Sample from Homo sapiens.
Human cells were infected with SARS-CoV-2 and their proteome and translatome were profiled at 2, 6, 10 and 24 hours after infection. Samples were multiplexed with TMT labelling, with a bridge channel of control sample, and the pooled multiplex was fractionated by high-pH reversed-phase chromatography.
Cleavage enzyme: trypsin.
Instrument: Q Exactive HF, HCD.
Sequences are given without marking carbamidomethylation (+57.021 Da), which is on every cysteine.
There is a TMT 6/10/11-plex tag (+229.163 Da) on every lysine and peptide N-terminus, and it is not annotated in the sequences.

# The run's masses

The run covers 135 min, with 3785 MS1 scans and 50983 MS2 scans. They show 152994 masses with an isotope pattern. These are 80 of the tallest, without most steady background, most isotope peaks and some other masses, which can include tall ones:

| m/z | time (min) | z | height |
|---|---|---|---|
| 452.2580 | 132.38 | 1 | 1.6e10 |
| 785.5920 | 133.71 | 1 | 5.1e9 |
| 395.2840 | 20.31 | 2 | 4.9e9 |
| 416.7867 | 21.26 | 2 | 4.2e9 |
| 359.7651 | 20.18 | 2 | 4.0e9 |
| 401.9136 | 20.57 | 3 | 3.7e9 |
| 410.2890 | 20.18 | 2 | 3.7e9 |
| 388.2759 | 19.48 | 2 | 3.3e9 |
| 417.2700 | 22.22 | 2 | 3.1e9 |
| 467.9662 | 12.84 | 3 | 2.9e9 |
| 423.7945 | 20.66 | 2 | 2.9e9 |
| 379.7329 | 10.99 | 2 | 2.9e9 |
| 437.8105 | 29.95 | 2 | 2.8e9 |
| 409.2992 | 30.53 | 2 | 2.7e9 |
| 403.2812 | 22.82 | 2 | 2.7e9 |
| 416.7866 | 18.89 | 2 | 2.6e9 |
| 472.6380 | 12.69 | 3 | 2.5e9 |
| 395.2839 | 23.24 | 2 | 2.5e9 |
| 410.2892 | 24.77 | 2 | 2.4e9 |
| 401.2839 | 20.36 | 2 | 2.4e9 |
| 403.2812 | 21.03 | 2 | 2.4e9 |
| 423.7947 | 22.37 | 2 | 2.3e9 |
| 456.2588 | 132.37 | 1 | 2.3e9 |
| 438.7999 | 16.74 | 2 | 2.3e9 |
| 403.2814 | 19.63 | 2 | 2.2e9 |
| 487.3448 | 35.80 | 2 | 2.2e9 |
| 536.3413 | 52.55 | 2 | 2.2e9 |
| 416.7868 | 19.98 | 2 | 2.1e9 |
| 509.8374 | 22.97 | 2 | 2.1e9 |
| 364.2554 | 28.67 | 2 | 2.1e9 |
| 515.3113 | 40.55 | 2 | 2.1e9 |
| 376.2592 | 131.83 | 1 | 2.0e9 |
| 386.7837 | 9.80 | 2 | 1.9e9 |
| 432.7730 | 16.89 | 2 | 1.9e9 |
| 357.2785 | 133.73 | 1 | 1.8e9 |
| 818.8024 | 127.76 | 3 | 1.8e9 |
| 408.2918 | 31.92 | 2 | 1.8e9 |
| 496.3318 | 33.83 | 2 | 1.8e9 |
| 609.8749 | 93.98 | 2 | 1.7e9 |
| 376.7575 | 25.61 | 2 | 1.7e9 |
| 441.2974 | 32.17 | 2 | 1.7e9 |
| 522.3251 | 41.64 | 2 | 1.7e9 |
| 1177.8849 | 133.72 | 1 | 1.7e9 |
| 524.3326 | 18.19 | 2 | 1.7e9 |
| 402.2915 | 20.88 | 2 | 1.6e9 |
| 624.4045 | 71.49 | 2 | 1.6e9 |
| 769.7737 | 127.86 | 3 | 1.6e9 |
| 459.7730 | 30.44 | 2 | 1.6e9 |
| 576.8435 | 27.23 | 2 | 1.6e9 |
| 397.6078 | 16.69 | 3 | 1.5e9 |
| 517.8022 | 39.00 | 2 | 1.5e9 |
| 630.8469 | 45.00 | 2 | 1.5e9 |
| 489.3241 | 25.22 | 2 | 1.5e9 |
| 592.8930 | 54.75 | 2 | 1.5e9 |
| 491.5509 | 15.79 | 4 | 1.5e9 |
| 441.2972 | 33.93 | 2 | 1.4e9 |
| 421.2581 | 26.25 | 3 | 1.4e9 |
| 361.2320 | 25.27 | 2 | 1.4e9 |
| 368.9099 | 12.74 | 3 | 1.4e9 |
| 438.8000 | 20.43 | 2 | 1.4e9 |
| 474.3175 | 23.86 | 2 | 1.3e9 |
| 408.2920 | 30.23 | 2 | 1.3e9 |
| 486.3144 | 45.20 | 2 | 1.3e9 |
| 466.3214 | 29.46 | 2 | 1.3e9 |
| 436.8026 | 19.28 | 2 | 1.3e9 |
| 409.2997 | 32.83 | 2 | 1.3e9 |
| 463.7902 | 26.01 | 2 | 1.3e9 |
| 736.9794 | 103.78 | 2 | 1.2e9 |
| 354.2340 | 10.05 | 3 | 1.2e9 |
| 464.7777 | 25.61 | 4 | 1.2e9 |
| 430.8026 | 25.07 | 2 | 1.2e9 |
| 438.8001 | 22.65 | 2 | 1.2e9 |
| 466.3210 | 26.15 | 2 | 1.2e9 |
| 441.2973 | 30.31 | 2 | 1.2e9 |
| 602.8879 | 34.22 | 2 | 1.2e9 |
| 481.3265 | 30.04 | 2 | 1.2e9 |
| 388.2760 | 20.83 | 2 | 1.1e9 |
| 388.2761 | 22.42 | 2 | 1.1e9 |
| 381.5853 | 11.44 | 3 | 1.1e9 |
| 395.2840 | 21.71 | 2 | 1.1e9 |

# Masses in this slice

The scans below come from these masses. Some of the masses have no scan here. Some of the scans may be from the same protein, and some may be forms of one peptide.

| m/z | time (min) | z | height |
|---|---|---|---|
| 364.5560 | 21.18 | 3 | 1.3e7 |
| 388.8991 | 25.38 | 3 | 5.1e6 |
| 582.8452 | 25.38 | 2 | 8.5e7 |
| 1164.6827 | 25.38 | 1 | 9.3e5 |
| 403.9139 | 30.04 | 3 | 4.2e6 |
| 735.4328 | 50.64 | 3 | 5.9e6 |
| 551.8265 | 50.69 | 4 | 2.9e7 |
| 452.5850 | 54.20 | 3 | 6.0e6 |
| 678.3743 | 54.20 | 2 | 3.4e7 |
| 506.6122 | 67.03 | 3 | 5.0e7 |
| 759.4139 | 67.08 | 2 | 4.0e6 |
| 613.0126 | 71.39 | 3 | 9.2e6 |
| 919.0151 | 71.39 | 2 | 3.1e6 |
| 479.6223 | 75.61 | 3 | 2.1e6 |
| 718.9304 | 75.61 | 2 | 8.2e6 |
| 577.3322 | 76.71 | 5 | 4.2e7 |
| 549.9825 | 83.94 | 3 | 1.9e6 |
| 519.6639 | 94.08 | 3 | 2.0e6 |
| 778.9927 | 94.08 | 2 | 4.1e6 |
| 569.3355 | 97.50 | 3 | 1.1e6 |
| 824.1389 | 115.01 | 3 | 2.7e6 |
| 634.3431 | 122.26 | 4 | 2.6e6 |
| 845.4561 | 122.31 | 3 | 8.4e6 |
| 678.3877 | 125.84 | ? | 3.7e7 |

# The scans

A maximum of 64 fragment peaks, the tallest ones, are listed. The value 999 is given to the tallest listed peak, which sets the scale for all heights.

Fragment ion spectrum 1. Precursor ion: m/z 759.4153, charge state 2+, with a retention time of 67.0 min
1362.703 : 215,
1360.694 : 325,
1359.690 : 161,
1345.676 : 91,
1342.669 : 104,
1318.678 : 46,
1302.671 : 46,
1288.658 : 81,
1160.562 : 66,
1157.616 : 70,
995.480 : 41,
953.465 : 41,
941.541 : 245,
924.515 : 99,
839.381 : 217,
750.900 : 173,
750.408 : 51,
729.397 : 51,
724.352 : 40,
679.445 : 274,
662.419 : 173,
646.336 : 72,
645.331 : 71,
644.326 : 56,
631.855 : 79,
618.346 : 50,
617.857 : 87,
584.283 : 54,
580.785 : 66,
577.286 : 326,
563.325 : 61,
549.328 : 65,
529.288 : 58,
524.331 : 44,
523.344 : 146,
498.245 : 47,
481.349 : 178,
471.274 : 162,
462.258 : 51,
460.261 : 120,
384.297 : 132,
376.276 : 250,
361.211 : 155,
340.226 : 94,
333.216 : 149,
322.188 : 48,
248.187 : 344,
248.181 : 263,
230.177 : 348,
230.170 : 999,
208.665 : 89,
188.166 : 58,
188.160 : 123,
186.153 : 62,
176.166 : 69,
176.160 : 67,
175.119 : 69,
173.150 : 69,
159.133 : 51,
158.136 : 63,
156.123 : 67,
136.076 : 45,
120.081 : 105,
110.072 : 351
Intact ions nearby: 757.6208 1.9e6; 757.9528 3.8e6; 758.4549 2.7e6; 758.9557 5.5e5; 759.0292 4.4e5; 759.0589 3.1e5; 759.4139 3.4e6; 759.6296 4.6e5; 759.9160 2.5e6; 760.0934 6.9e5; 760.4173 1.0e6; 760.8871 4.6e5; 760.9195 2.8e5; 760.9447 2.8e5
Call: MTDFDRFK (confidence 99%)
Ions assigned:
| m/z | ion |
|---|---|
| 376.276 | y1 |
| 523.344 | y2 |
| 679.445 | y3 |
| 941.541 | y5 |
| 471.274 | y5++ |
| 1157.616 | y7 |
| 361.211 | b1 |
| 462.258 | b2 |
| 577.286 | b3 |
| 724.352 | b4 |
| 839.381 | b5 |
| 995.480 | b6 |
| 498.245 | b6++ |
| 662.419 | y3-NH3 |
| 924.515 | y5-NH3 |
| 333.216 | a1 |
| 750.408 | precursor-H2O++ |
| 750.900 | precursor-NH3++ |
| 120.081 | immonium F |
| 230.170 | whole tag |

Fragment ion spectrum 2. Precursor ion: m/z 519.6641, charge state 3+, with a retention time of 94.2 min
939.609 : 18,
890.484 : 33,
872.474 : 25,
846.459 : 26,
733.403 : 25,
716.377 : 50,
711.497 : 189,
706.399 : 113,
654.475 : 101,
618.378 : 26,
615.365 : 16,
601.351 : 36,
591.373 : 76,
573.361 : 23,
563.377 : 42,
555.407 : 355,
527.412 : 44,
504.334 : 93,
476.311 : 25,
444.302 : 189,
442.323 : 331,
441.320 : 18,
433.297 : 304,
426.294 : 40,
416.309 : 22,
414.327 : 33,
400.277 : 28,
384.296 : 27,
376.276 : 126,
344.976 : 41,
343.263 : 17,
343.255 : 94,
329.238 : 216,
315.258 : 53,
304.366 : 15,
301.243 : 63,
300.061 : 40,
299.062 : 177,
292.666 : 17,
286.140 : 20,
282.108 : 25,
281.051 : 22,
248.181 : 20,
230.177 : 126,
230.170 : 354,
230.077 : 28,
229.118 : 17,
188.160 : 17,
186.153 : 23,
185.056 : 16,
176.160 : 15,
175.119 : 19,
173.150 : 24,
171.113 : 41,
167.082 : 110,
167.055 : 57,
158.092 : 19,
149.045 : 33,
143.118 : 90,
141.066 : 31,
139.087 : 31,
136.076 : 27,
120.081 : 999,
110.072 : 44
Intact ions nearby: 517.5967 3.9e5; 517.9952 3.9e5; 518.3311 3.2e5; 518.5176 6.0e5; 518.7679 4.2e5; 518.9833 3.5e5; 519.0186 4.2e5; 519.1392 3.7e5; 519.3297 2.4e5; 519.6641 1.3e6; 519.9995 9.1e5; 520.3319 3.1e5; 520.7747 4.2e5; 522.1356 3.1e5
Call: VIIVGLDNAGK (confidence 99%)
Ions assigned:
| m/z | ion |
|---|---|
| 376.276 | y1 |
| 433.297 | y2 |
| 504.334 | y3 |
| 618.378 | y4 |
| 733.403 | y5 |
| 329.238 | b1 |
| 442.323 | b2 |
| 555.407 | b3 |
| 654.475 | b4 |
| 711.497 | b5 |
| 939.609 | b7 |
| 601.351 | y4-NH3 |
| 716.377 | y5-NH3 |
| 301.243 | a1 |
| 414.327 | a2 |
| 527.412 | a3 |
| 286.140 | int. GLD |
| 230.170 | whole tag |

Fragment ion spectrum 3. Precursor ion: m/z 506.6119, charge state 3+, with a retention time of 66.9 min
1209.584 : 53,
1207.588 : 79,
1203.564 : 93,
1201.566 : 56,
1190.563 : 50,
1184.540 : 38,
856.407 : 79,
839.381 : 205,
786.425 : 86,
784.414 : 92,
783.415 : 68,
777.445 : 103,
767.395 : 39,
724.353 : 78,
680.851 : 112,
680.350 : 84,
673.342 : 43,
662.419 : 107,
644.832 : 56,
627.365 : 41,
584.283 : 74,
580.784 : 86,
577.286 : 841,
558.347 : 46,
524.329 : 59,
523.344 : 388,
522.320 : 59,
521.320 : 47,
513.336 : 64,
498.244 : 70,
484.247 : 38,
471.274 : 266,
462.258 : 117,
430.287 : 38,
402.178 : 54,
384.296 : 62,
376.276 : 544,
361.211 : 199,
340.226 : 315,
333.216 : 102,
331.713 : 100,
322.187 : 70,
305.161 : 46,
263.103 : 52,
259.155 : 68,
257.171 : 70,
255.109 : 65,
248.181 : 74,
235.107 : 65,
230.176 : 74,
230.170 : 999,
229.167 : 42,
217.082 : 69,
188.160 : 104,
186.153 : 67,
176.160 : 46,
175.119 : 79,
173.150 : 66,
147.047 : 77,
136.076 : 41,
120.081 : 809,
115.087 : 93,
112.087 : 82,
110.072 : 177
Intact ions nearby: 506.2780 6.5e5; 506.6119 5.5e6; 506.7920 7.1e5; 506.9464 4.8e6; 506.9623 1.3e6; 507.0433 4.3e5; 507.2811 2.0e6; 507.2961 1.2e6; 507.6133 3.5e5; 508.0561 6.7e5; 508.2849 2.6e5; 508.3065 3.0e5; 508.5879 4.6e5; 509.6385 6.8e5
Same neutral mass as scan 1, in a different charge state and at about the same time. Shared peaks include scan 1's b2, b3, b4, b5, b6++, y1, y2 and y5++.
Call: MTDFDRFK (confidence 99%)
Ions assigned:
| m/z | ion |
|---|---|
| 376.276 | y1 |
| 523.344 | y2 |
| 340.226 | y3++ |
| 471.274 | y5++ |
| 361.211 | b1 |
| 462.258 | b2 |
| 577.286 | b3 |
| 724.353 | b4 |
| 839.381 | b5 |
| 498.244 | b6++ |
| 662.419 | y3-NH3 |
| 331.713 | y3-NH3++ |
| 777.445 | y4-NH3 |
| 333.216 | a1 |
| 217.082 | int. TD |
| 235.107 | int. DF-CO |
| 263.103 | int. DF |
| 112.087 | immonium R-NH3 |
| 120.081 | immonium F |
| 230.170 | whole tag |

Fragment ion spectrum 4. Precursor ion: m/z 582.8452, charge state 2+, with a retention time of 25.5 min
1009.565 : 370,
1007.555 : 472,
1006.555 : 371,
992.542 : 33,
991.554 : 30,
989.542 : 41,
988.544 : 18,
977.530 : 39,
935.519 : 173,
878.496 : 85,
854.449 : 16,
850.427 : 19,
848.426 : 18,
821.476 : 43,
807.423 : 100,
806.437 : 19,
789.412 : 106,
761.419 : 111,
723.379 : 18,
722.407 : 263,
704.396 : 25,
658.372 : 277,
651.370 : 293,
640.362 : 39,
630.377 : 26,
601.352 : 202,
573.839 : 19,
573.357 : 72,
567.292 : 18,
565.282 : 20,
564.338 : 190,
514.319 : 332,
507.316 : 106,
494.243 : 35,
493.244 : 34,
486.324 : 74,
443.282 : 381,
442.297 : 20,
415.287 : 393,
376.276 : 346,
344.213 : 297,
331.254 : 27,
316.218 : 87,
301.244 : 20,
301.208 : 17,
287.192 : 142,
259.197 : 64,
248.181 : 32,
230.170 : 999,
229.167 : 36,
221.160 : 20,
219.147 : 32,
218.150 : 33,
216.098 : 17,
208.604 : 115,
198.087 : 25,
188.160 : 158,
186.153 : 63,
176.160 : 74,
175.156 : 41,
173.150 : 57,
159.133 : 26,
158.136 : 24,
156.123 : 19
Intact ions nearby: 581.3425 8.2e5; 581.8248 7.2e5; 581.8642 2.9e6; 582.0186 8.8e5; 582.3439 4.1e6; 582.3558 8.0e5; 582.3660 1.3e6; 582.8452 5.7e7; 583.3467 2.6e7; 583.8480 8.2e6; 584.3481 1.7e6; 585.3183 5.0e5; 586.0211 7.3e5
Call: GGVASGMK (confidence 99%)
Ions assigned:
| m/z | ion |
|---|---|
| 376.276 | y1 |
| 507.316 | y2 |
| 564.338 | y3 |
| 651.370 | y4 |
| 722.407 | y5 |
| 821.476 | y6 |
| 878.496 | y7 |
| 287.192 | b1 |
| 344.213 | b2 |
| 443.282 | b3 |
| 514.319 | b4 |
| 601.352 | b5 |
| 658.372 | b6 |
| 789.412 | b7 |
| 704.396 | y5-H2O |
| 640.362 | b6-H2O |
| 259.197 | a1 |
| 316.218 | a2 |
| 415.287 | a3 |
| 486.324 | a4 |
| 573.357 | a5 |
| 630.377 | a6 |
| 761.419 | a7 |
| 573.839 | precursor-H2O++ |
| 198.087 | int. ASG-H2O |
| 216.098 | int. ASG |
| 230.170 | whole tag |

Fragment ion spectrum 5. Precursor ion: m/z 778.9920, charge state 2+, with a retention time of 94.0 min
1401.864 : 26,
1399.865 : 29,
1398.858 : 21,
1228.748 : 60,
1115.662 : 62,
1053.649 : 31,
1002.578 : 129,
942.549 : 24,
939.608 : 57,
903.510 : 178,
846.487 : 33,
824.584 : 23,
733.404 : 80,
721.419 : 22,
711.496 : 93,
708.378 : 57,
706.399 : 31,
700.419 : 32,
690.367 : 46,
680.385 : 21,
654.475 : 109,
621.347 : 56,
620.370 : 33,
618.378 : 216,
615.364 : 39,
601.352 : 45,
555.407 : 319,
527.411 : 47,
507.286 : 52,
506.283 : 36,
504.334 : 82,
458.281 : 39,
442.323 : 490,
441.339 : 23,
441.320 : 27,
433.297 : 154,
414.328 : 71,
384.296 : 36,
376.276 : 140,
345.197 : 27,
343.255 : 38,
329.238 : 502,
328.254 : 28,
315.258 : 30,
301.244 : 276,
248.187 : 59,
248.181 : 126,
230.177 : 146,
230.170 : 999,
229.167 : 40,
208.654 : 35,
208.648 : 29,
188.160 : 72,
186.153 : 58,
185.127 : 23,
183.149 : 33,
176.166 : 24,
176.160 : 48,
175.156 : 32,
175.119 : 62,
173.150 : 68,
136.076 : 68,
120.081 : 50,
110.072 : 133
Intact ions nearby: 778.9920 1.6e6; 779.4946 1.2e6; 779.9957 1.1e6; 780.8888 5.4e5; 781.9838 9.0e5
Same neutral mass as scan 2, at another charge and at about the same time. Shared peaks include that scan's b4, b5, b7, y1, y2, y3, y4 and y5.
Call: VIIVGLDNAGK (confidence 99%)
Ions assigned:
| m/z | ion |
|---|---|
| 376.276 | y1 |
| 433.297 | y2 |
| 504.334 | y3 |
| 618.378 | y4 |
| 733.404 | y5 |
| 846.487 | y6 |
| 903.510 | y7 |
| 1002.578 | y8 |
| 1115.662 | y9 |
| 1228.748 | y10 |
| 329.238 | b1 |
| 442.323 | b2 |
| 555.407 | b3 |
| 654.475 | b4 |
| 711.496 | b5 |
| 824.584 | b6 |
| 939.608 | b7 |
| 1053.649 | b8 |
| 601.352 | y4-NH3 |
| 301.244 | a1 |
| 414.328 | a2 |
| 527.411 | a3 |
| 230.170 | whole tag |

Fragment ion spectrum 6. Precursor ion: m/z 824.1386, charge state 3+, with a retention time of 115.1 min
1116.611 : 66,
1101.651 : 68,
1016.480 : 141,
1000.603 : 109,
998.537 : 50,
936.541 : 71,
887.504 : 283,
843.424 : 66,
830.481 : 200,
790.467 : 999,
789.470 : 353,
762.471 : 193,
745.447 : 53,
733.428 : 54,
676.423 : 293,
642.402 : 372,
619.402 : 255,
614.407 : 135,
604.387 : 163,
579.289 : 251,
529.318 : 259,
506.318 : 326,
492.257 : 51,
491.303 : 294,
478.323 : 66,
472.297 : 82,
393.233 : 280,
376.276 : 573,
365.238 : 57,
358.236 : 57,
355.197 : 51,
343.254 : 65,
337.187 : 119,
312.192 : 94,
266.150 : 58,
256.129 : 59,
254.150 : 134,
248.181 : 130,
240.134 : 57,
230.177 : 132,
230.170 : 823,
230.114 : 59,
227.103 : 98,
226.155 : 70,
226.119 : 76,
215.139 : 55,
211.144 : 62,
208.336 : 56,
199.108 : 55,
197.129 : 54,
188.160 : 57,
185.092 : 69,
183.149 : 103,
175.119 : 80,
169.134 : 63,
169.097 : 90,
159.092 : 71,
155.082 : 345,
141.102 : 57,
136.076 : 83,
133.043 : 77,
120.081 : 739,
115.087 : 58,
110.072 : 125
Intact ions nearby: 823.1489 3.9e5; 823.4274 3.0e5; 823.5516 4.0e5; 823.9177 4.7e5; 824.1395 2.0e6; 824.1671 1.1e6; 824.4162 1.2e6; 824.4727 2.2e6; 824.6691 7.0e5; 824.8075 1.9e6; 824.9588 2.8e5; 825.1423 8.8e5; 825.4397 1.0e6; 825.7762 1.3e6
Call: unidentified

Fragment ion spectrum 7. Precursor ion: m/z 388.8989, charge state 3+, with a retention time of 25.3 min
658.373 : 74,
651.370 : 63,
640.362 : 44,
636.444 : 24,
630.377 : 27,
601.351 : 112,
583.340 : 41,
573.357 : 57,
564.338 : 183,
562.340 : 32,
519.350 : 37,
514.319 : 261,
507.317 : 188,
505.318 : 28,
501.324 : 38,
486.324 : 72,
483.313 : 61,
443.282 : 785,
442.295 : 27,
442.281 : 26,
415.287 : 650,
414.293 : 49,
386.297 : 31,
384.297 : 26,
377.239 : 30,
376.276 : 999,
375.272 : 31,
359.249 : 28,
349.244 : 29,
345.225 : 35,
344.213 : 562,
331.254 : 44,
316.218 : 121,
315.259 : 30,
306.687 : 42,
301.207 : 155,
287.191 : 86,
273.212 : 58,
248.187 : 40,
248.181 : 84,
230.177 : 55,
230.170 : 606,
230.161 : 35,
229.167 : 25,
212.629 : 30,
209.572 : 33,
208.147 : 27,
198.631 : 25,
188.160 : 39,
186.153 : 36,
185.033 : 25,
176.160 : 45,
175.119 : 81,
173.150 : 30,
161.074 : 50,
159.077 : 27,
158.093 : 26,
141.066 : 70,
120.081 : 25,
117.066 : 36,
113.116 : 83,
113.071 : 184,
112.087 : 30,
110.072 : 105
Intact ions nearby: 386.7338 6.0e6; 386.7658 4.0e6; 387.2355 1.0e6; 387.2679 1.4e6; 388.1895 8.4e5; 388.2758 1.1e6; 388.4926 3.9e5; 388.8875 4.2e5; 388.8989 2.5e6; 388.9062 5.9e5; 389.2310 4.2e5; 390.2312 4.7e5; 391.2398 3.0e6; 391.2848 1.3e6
The same neutral mass as scan 4, at another charge and at about the same time. Recurring here: scan 4's b3, b4, b5, b6, y1, y2, y3 and y4.
Call: GGVASGMK (confidence 99%)
Ions assigned:
| m/z | ion |
|---|---|
| 376.276 | y1 |
| 507.317 | y2 |
| 564.338 | y3 |
| 651.370 | y4 |
| 287.191 | b1 |
| 344.213 | b2 |
| 443.282 | b3 |
| 514.319 | b4 |
| 601.351 | b5 |
| 658.373 | b6 |
| 359.249 | y1-NH3 |
| 583.340 | b5-H2O |
| 640.362 | b6-H2O |
| 316.218 | a2 |
| 415.287 | a3 |
| 486.324 | a4 |
| 573.357 | a5 |
| 630.377 | a6 |
| 141.066 | int. AS-H2O |
| 159.077 | int. AS |
| 230.170 | whole tag |

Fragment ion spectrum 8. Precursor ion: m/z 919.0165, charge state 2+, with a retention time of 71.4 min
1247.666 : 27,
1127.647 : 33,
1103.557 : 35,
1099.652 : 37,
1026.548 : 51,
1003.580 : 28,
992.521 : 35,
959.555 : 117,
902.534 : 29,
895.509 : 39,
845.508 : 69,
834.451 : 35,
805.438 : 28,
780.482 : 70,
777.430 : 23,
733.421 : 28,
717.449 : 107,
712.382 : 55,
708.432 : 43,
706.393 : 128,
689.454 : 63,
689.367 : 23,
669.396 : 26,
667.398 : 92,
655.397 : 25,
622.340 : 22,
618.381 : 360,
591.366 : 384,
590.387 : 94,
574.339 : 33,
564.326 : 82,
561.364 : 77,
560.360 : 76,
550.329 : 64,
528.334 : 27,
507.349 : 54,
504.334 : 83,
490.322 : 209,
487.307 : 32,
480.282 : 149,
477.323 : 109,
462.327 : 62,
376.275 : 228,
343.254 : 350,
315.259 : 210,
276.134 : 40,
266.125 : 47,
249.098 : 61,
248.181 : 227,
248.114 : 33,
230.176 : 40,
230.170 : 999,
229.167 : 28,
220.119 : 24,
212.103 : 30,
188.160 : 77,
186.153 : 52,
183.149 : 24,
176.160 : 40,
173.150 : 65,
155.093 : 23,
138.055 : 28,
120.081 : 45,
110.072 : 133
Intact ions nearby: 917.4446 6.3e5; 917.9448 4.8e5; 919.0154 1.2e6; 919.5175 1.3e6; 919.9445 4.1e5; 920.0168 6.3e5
Call: LFQVQGTGAN(deam)NTK (confidence 99%)
Ions assigned:
| m/z | ion |
|---|---|
| 376.275 | y1 |
| 477.323 | y2 |
| 591.366 | y3 |
| 706.393 | y4 |
| 777.430 | y5 |
| 834.451 | y6 |
| 992.521 | y8 |
| 343.254 | b1 |
| 490.322 | b2 |
| 618.381 | b3 |
| 717.449 | b4 |
| 845.508 | b5 |
| 902.534 | b6 |
| 1003.580 | b7 |
| 574.339 | y3-NH3 |
| 689.367 | y4-NH3 |
| 1103.557 | y9-NH3 |
| 315.259 | a1 |
| 462.327 | a2 |
| 590.387 | a3 |
| 689.454 | a4 |
| 276.134 | int. FQ |
| 120.081 | immonium F |
| 230.170 | whole tag |

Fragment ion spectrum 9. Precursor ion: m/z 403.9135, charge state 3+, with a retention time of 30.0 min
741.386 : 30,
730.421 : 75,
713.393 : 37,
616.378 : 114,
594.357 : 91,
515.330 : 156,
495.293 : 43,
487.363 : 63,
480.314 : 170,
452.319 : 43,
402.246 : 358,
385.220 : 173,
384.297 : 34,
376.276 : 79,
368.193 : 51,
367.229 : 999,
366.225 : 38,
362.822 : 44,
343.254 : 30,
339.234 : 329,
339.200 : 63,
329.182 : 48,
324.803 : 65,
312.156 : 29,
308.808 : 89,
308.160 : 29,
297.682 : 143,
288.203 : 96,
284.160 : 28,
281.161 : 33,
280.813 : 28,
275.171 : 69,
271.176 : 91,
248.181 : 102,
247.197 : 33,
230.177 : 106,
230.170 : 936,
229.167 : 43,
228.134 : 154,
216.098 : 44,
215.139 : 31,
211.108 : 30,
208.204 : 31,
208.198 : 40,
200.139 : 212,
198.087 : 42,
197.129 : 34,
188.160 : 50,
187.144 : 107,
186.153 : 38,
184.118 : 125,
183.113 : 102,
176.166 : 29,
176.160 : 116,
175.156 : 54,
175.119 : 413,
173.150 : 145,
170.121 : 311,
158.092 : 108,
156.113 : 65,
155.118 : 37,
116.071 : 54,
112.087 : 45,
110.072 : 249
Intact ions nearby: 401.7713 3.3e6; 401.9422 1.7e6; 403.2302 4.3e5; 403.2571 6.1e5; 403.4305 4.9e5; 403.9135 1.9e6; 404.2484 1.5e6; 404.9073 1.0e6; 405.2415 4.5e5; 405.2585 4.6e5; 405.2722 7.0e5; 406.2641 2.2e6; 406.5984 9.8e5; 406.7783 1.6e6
Call: HLNTINIR (confidence 99%)
Ions assigned:
| m/z | ion |
|---|---|
| 175.119 | y1 |
| 288.203 | y2 |
| 402.246 | y3 |
| 515.330 | y4 |
| 616.378 | y5 |
| 730.421 | y6 |
| 367.229 | b1 |
| 184.118 | b1++ |
| 480.314 | b2 |
| 594.357 | b3 |
| 297.682 | b3++ |
| 158.092 | y1-NH3 |
| 271.176 | y2-NH3 |
| 385.220 | y3-NH3 |
| 713.393 | y6-NH3 |
| 339.200 | b4-H2O++ |
| 339.234 | a1 |
| 452.319 | a2 |
| 187.144 | int. TI-CO |
| 197.129 | int. TI-H2O |
| 198.087 | int. NT-H2O |
| 200.139 | int. LN-CO |
| 215.139 | int. TI |
| 216.098 | int. NT |
| 228.134 | int. LN |
| 329.182 | int. LNT |
| 110.072 | immonium H |
| 112.087 | immonium R-NH3 |
| 230.170 | whole tag |

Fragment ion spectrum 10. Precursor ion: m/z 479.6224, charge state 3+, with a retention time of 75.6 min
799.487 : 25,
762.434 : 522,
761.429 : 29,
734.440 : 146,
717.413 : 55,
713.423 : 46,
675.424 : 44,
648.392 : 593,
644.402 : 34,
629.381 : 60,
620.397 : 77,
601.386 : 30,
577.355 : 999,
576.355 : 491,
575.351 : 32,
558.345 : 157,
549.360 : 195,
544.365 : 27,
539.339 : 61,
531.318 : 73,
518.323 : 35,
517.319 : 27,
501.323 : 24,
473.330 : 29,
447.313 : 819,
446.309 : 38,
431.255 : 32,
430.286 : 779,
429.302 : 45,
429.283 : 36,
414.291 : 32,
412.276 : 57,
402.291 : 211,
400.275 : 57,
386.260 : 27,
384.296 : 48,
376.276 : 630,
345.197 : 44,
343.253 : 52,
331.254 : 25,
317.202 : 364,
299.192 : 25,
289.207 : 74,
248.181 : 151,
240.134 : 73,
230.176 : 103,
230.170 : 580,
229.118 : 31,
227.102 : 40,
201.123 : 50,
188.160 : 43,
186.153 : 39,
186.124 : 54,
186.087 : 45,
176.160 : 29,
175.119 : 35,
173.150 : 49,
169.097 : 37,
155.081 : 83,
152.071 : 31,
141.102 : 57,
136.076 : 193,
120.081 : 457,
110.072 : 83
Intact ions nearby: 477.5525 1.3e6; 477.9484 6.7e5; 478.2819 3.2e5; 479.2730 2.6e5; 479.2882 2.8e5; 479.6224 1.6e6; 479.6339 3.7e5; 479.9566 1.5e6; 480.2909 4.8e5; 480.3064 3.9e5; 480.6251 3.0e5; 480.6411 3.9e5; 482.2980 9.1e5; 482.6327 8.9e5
Call: SIFANVEAK (confidence 99%)
Ions assigned:
| m/z | ion |
|---|---|
| 376.276 | y1 |
| 447.313 | y2 |
| 576.355 | y3 |
| 675.424 | y4 |
| 317.202 | b1 |
| 430.286 | b2 |
| 577.355 | b3 |
| 648.392 | b4 |
| 762.434 | b5 |
| 429.302 | y2-H2O |
| 558.345 | y3-H2O |
| 412.276 | b2-H2O |
| 289.207 | a1 |
| 402.291 | a2 |
| 549.360 | a3 |
| 620.397 | a4 |
| 734.440 | a5 |
| 186.087 | int. AN |
| 201.123 | int. VE-CO |
| 229.118 | int. VE |
| 120.081 | immonium F |
| 230.170 | whole tag |

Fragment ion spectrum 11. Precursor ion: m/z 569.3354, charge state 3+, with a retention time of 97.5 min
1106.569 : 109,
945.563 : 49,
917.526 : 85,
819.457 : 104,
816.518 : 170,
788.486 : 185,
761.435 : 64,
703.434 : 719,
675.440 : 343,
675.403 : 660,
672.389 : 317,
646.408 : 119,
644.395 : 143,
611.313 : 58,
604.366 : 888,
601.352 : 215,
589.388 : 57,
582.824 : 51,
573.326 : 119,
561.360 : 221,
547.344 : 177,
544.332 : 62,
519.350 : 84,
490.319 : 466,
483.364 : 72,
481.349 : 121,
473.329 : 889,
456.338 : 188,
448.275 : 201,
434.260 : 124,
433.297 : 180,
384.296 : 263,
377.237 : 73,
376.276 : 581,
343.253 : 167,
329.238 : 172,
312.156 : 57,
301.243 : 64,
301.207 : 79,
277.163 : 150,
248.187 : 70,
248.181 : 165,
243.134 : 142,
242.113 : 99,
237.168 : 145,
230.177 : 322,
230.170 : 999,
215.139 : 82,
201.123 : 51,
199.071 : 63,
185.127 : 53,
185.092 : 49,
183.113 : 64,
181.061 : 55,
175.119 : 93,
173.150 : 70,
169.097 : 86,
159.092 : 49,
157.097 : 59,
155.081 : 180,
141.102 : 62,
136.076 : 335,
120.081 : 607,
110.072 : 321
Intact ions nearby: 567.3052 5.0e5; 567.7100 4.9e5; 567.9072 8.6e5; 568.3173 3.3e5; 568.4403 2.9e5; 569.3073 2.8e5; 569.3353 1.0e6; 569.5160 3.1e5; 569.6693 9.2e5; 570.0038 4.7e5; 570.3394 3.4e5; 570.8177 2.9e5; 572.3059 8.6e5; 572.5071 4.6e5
Call: FGLGVLESSNPK (confidence 99%)
Ions assigned:
| m/z | ion |
|---|---|
| 376.276 | y1 |
| 473.329 | y2 |
| 237.168 | y2++ |
| 761.435 | y5 |
| 377.237 | b1 |
| 434.260 | b2 |
| 547.344 | b3 |
| 604.366 | b4 |
| 703.434 | b5 |
| 816.518 | b6 |
| 945.563 | b7 |
| 519.350 | a3 |
| 675.440 | a5 |
| 120.081 | immonium F |
| 230.170 | whole tag |

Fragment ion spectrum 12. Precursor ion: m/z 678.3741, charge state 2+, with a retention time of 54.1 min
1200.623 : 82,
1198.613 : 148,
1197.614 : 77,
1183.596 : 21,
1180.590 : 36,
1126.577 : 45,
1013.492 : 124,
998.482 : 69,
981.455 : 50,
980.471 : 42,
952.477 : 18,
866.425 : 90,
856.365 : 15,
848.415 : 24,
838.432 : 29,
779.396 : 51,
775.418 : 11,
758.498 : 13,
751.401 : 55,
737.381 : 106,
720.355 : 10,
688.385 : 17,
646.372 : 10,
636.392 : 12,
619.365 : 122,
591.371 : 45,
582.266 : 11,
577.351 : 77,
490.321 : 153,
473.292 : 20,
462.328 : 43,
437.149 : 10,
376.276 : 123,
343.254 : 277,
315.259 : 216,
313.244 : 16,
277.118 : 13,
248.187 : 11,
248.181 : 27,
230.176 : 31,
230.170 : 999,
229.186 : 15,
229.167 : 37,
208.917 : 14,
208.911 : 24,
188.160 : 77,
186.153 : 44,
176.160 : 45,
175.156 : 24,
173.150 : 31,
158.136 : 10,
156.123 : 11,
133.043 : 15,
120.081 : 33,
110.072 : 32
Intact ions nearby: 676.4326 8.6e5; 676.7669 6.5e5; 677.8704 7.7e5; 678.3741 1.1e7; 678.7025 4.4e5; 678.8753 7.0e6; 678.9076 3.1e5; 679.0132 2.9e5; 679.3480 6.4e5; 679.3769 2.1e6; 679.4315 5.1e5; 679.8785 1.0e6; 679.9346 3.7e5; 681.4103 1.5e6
Call: LFECSNK (confidence 99%)
Ions assigned:
| m/z | ion |
|---|---|
| 376.276 | y1 |
| 577.351 | y3 |
| 737.381 | y4 |
| 1013.492 | y6 |
| 343.254 | b1 |
| 490.321 | b2 |
| 619.365 | b3 |
| 779.396 | b4 |
| 866.425 | b5 |
| 980.471 | b6 |
| 473.292 | y2-NH3 |
| 720.355 | y4-NH3 |
| 848.415 | b5-H2O |
| 315.259 | a1 |
| 462.328 | a2 |
| 591.371 | a3 |
| 751.401 | a4 |
| 838.432 | a5 |
| 952.477 | a6 |
| 277.118 | int. FE |
| 437.149 | int. FEC |
| 120.081 | immonium F |
| 133.043 | immonium C(cam) |
| 230.170 | whole tag |

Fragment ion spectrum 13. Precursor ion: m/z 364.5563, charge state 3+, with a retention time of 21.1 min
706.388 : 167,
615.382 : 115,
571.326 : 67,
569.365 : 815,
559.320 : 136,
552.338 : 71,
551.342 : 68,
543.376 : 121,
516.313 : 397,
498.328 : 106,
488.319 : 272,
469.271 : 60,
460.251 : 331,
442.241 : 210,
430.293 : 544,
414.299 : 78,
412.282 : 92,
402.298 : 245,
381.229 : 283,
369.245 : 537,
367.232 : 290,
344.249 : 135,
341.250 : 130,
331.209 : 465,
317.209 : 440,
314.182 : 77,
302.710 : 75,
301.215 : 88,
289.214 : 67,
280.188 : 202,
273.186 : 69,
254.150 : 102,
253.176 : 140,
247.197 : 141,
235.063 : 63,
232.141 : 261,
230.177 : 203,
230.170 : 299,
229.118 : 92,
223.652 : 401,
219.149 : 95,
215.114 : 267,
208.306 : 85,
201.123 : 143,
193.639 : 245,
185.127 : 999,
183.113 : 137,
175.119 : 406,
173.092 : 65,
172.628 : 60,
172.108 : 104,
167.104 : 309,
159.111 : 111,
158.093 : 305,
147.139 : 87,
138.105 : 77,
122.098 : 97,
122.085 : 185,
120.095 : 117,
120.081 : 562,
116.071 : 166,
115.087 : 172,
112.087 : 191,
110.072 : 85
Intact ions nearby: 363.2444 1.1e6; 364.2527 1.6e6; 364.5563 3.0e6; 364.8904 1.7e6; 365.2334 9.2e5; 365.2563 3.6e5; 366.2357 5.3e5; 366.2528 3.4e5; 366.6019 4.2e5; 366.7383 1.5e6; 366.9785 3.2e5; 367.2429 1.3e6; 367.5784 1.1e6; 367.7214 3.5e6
Call: RFVEVGR (confidence 99%)
Ions assigned:
| m/z | ion |
|---|---|
| 175.119 | y1 |
| 232.141 | y2 |
| 331.209 | y3 |
| 460.251 | y4 |
| 559.320 | y5 |
| 706.388 | y6 |
| 193.639 | b1++ |
| 381.229 | b4++ |
| 158.093 | y1-NH3 |
| 215.114 | y2-NH3 |
| 314.182 | y3-NH3 |
| 442.241 | y4-H2O |
| 516.313 | b2-NH3 |
| 615.382 | b3-NH3 |
| 112.087 | immonium R-NH3 |
| 120.081 | immonium F |
| 230.170 | whole tag |

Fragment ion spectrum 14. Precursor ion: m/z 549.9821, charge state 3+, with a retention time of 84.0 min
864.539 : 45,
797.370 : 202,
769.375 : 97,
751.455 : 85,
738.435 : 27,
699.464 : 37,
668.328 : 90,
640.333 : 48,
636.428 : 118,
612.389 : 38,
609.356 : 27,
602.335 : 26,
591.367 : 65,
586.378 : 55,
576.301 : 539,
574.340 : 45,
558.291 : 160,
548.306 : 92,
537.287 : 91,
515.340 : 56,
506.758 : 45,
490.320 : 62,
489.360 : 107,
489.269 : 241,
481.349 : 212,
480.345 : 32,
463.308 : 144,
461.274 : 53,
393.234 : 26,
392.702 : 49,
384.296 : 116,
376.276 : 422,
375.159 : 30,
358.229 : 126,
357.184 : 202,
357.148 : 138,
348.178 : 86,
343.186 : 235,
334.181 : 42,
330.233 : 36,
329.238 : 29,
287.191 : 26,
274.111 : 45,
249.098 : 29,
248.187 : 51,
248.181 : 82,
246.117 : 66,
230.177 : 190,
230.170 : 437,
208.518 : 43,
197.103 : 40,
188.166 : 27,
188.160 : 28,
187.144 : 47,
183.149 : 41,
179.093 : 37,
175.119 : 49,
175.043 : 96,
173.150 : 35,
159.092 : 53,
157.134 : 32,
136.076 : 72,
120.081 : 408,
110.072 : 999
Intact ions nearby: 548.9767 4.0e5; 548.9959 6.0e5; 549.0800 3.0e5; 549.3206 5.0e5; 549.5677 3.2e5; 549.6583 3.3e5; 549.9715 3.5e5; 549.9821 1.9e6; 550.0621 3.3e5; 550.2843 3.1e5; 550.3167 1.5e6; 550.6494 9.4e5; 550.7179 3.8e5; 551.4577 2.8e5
Call: GAMSHALN(deam)FIK (confidence 99%)
Ions assigned:
| m/z | ion |
|---|---|
| 376.276 | y1 |
| 489.360 | y2 |
| 636.428 | y3 |
| 751.455 | y4 |
| 864.539 | y5 |
| 287.191 | b1 |
| 358.229 | b2 |
| 489.269 | b3 |
| 576.301 | b4 |
| 357.184 | b5++ |
| 392.702 | b6++ |
| 506.758 | b8++ |
| 558.291 | b4-H2O |
| 348.178 | b5-H2O++ |
| 330.233 | a2 |
| 461.274 | a3 |
| 548.306 | a4 |
| 110.072 | immonium H |
| 120.081 | immonium F |
| 230.170 | whole tag |

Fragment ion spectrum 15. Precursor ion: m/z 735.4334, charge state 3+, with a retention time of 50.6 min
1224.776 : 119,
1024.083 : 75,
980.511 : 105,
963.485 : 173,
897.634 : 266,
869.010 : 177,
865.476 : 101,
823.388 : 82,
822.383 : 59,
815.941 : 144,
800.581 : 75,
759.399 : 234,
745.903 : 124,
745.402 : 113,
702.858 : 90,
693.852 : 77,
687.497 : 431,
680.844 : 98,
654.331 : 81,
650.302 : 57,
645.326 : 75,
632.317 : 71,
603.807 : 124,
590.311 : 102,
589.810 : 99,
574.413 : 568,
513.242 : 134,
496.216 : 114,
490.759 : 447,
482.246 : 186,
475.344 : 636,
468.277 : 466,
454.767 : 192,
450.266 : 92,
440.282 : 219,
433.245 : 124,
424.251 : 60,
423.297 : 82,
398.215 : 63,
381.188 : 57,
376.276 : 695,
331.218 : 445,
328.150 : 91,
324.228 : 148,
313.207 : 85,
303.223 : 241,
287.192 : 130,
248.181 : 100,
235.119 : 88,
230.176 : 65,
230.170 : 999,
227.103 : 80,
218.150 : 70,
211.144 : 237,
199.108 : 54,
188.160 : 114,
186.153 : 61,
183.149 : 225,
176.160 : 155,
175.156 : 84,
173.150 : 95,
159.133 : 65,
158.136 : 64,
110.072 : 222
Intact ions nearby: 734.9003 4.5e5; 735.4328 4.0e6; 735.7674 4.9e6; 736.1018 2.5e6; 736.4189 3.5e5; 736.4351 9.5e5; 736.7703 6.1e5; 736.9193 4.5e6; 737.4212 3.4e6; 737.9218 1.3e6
Call: THPSGRDPETPIIVVK (confidence 99%)
Ions assigned:
| m/z | ion |
|---|---|
| 376.276 | y1 |
| 475.344 | y2 |
| 574.413 | y3 |
| 687.497 | y4 |
| 800.581 | y5 |
| 897.634 | y6 |
| 1224.776 | y9 |
| 869.010 | y14++ |
| 331.218 | b1 |
| 468.277 | b2 |
| 865.476 | b6 |
| 433.245 | b6++ |
| 980.511 | b7 |
| 490.759 | b7++ |
| 603.807 | b9++ |
| 654.331 | b10++ |
| 702.858 | b11++ |
| 759.399 | b12++ |
| 815.941 | b13++ |
| 450.266 | b2-H2O |
| 963.485 | b7-NH3 |
| 482.246 | b7-NH3++ |
| 645.326 | b10-H2O++ |
| 693.852 | b11-H2O++ |
| 303.223 | a1 |
| 440.282 | a2 |
| 183.149 | int. PI-CO |
| 199.108 | int. TP |
| 211.144 | int. PI |
| 227.103 | int. PE |
| 235.119 | int. HP |
| 324.228 | int. PII |
| 328.150 | int. PET |
| 398.215 | int. PSGR |
| 423.297 | int. PIIV |
| 513.242 | int. PSGRD |
| 110.072 | immonium H |
| 230.170 | whole tag |

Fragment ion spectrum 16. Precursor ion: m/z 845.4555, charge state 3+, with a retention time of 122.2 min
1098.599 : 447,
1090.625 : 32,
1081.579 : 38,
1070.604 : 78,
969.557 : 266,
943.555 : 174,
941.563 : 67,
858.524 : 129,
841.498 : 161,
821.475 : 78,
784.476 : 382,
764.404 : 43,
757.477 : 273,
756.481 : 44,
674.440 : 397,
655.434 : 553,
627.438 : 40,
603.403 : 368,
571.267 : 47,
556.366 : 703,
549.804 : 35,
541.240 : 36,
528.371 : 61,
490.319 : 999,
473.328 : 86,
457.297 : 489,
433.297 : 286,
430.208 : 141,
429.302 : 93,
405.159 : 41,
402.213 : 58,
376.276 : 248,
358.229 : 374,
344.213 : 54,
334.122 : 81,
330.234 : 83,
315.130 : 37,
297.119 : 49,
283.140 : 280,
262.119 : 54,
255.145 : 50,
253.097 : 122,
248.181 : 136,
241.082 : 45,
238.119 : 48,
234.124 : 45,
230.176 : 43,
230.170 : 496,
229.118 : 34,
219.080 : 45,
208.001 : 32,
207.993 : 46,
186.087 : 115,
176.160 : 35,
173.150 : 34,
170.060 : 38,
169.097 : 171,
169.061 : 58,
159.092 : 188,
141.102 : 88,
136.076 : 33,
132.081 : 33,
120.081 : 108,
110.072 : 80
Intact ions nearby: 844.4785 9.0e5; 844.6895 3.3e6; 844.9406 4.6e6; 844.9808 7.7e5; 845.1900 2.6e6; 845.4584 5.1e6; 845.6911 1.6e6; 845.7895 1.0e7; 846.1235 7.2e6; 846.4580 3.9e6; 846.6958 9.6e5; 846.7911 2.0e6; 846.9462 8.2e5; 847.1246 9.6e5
Call: QVVVEGQEPANFWM(ox)ALGGK (confidence 99%)
Ions assigned:
| m/z | ion |
|---|---|
| 376.276 | y1 |
| 433.297 | y2 |
| 490.319 | y3 |
| 603.403 | y4 |
| 674.440 | y5 |
| 821.475 | y6 |
| 358.229 | b1 |
| 457.297 | b2 |
| 556.366 | b3 |
| 655.434 | b4 |
| 784.476 | b5 |
| 841.498 | b6 |
| 969.557 | b7 |
| 1098.599 | b8 |
| 757.477 | y6-CH4SO |
| 943.555 | y7-CH4SO |
| 1090.625 | y8-CH4SO |
| 1081.579 | b8-NH3 |
| 330.234 | a1 |
| 429.302 | a2 |
| 528.371 | a3 |
| 627.438 | a4 |
| 756.481 | a5 |
| 941.563 | a7 |
| 1070.604 | a8 |
| 141.102 | int. PA-CO |
| 169.097 | int. PA |
| 186.087 | int. GQ |
| 219.080 | int. M(ox)A |
| 229.118 | int. VE |
| 234.124 | int. NF-CO |
| 262.119 | int. NF |
| 283.140 | int. PAN |
| 297.119 | int. EGQ-H2O |
| 315.130 | int. EGQ |
| 334.122 | int. WM(ox) |
| 405.159 | int. WM(ox)A |
| 430.208 | int. PANF |
| 120.081 | immonium F |
| 159.092 | immonium W |
| 230.170 | whole tag |

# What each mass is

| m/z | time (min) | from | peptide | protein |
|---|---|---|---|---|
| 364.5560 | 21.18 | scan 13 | RFVEVGR | RPL14 |
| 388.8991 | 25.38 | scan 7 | GGVASGMK | VIL1 (or a close relative) |
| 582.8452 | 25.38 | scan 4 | GGVASGMK | VIL1 (or a close relative) |
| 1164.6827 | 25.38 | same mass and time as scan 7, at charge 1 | GGVASGMK | VIL1 (or a close relative) |
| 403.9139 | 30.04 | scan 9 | HLNTINIR | WASHC4 |
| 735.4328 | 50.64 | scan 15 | THPSGRDPETPIIVVK | VIL1 |
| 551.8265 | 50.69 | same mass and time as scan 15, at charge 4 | THPSGRDPETPIIVVK | VIL1 |
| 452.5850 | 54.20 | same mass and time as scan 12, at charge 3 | LFECSNK | VIL1 (or a close relative) |
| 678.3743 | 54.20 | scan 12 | LFECSNK | VIL1 (or a close relative) |
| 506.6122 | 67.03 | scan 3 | MTDFDRFK | RPL14 |
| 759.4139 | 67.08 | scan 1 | MTDFDRFK | RPL14 |
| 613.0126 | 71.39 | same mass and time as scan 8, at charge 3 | LFQVQGTGAN(deam)NTK | VIL1 |
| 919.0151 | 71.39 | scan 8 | LFQVQGTGAN(deam)NTK | VIL1 |
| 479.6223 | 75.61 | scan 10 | SIFANVEAK | WASHC4 |
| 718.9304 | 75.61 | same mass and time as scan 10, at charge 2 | SIFANVEAK | WASHC4 |
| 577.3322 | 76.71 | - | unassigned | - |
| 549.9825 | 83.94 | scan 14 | GAMSHALN(deam)FIK | VIL1 |
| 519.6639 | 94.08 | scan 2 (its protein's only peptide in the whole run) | VIIVGLDNAGK | ARL5A (or a close relative) (rests on one peptide) |
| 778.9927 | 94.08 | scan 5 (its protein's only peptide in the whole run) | VIIVGLDNAGK | ARL5A (or a close relative) (rests on one peptide) |
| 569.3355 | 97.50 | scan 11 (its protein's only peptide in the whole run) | FGLGVLESSNPK | KSR1 (rests on one peptide) |
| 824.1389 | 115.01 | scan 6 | unassigned | - |
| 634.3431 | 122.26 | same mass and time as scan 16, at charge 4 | QVVVEGQEPANFWM(ox)ALGGK | VIL1 |
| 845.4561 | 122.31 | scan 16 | QVVVEGQEPANFWM(ox)ALGGK | VIL1 |
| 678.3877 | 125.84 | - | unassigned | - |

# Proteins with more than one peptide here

- Scans 1, 3 and 13: 2 peptides of Large ribosomal subunit protein eL14 (RPL14, P50914). These scans cover residues 5-11 and 104-111 of its 215 residues.
- Scans 4, 7, 8, 12, 14, 15 and 16: 6 peptides of Villin-1 (VIL1, P09327). These scans cover residues 120-127, 310-320, 517-529, 583-601, 621-627 and 684-699 of its 827 residues. 2 of the peptides could also come from a close relative.
- Scans 9 and 10: 2 peptides of WASH complex subunit 4 (WASHC4, Q2M389). These scans cover residues 294-302 and 814-821 of its 1173 residues.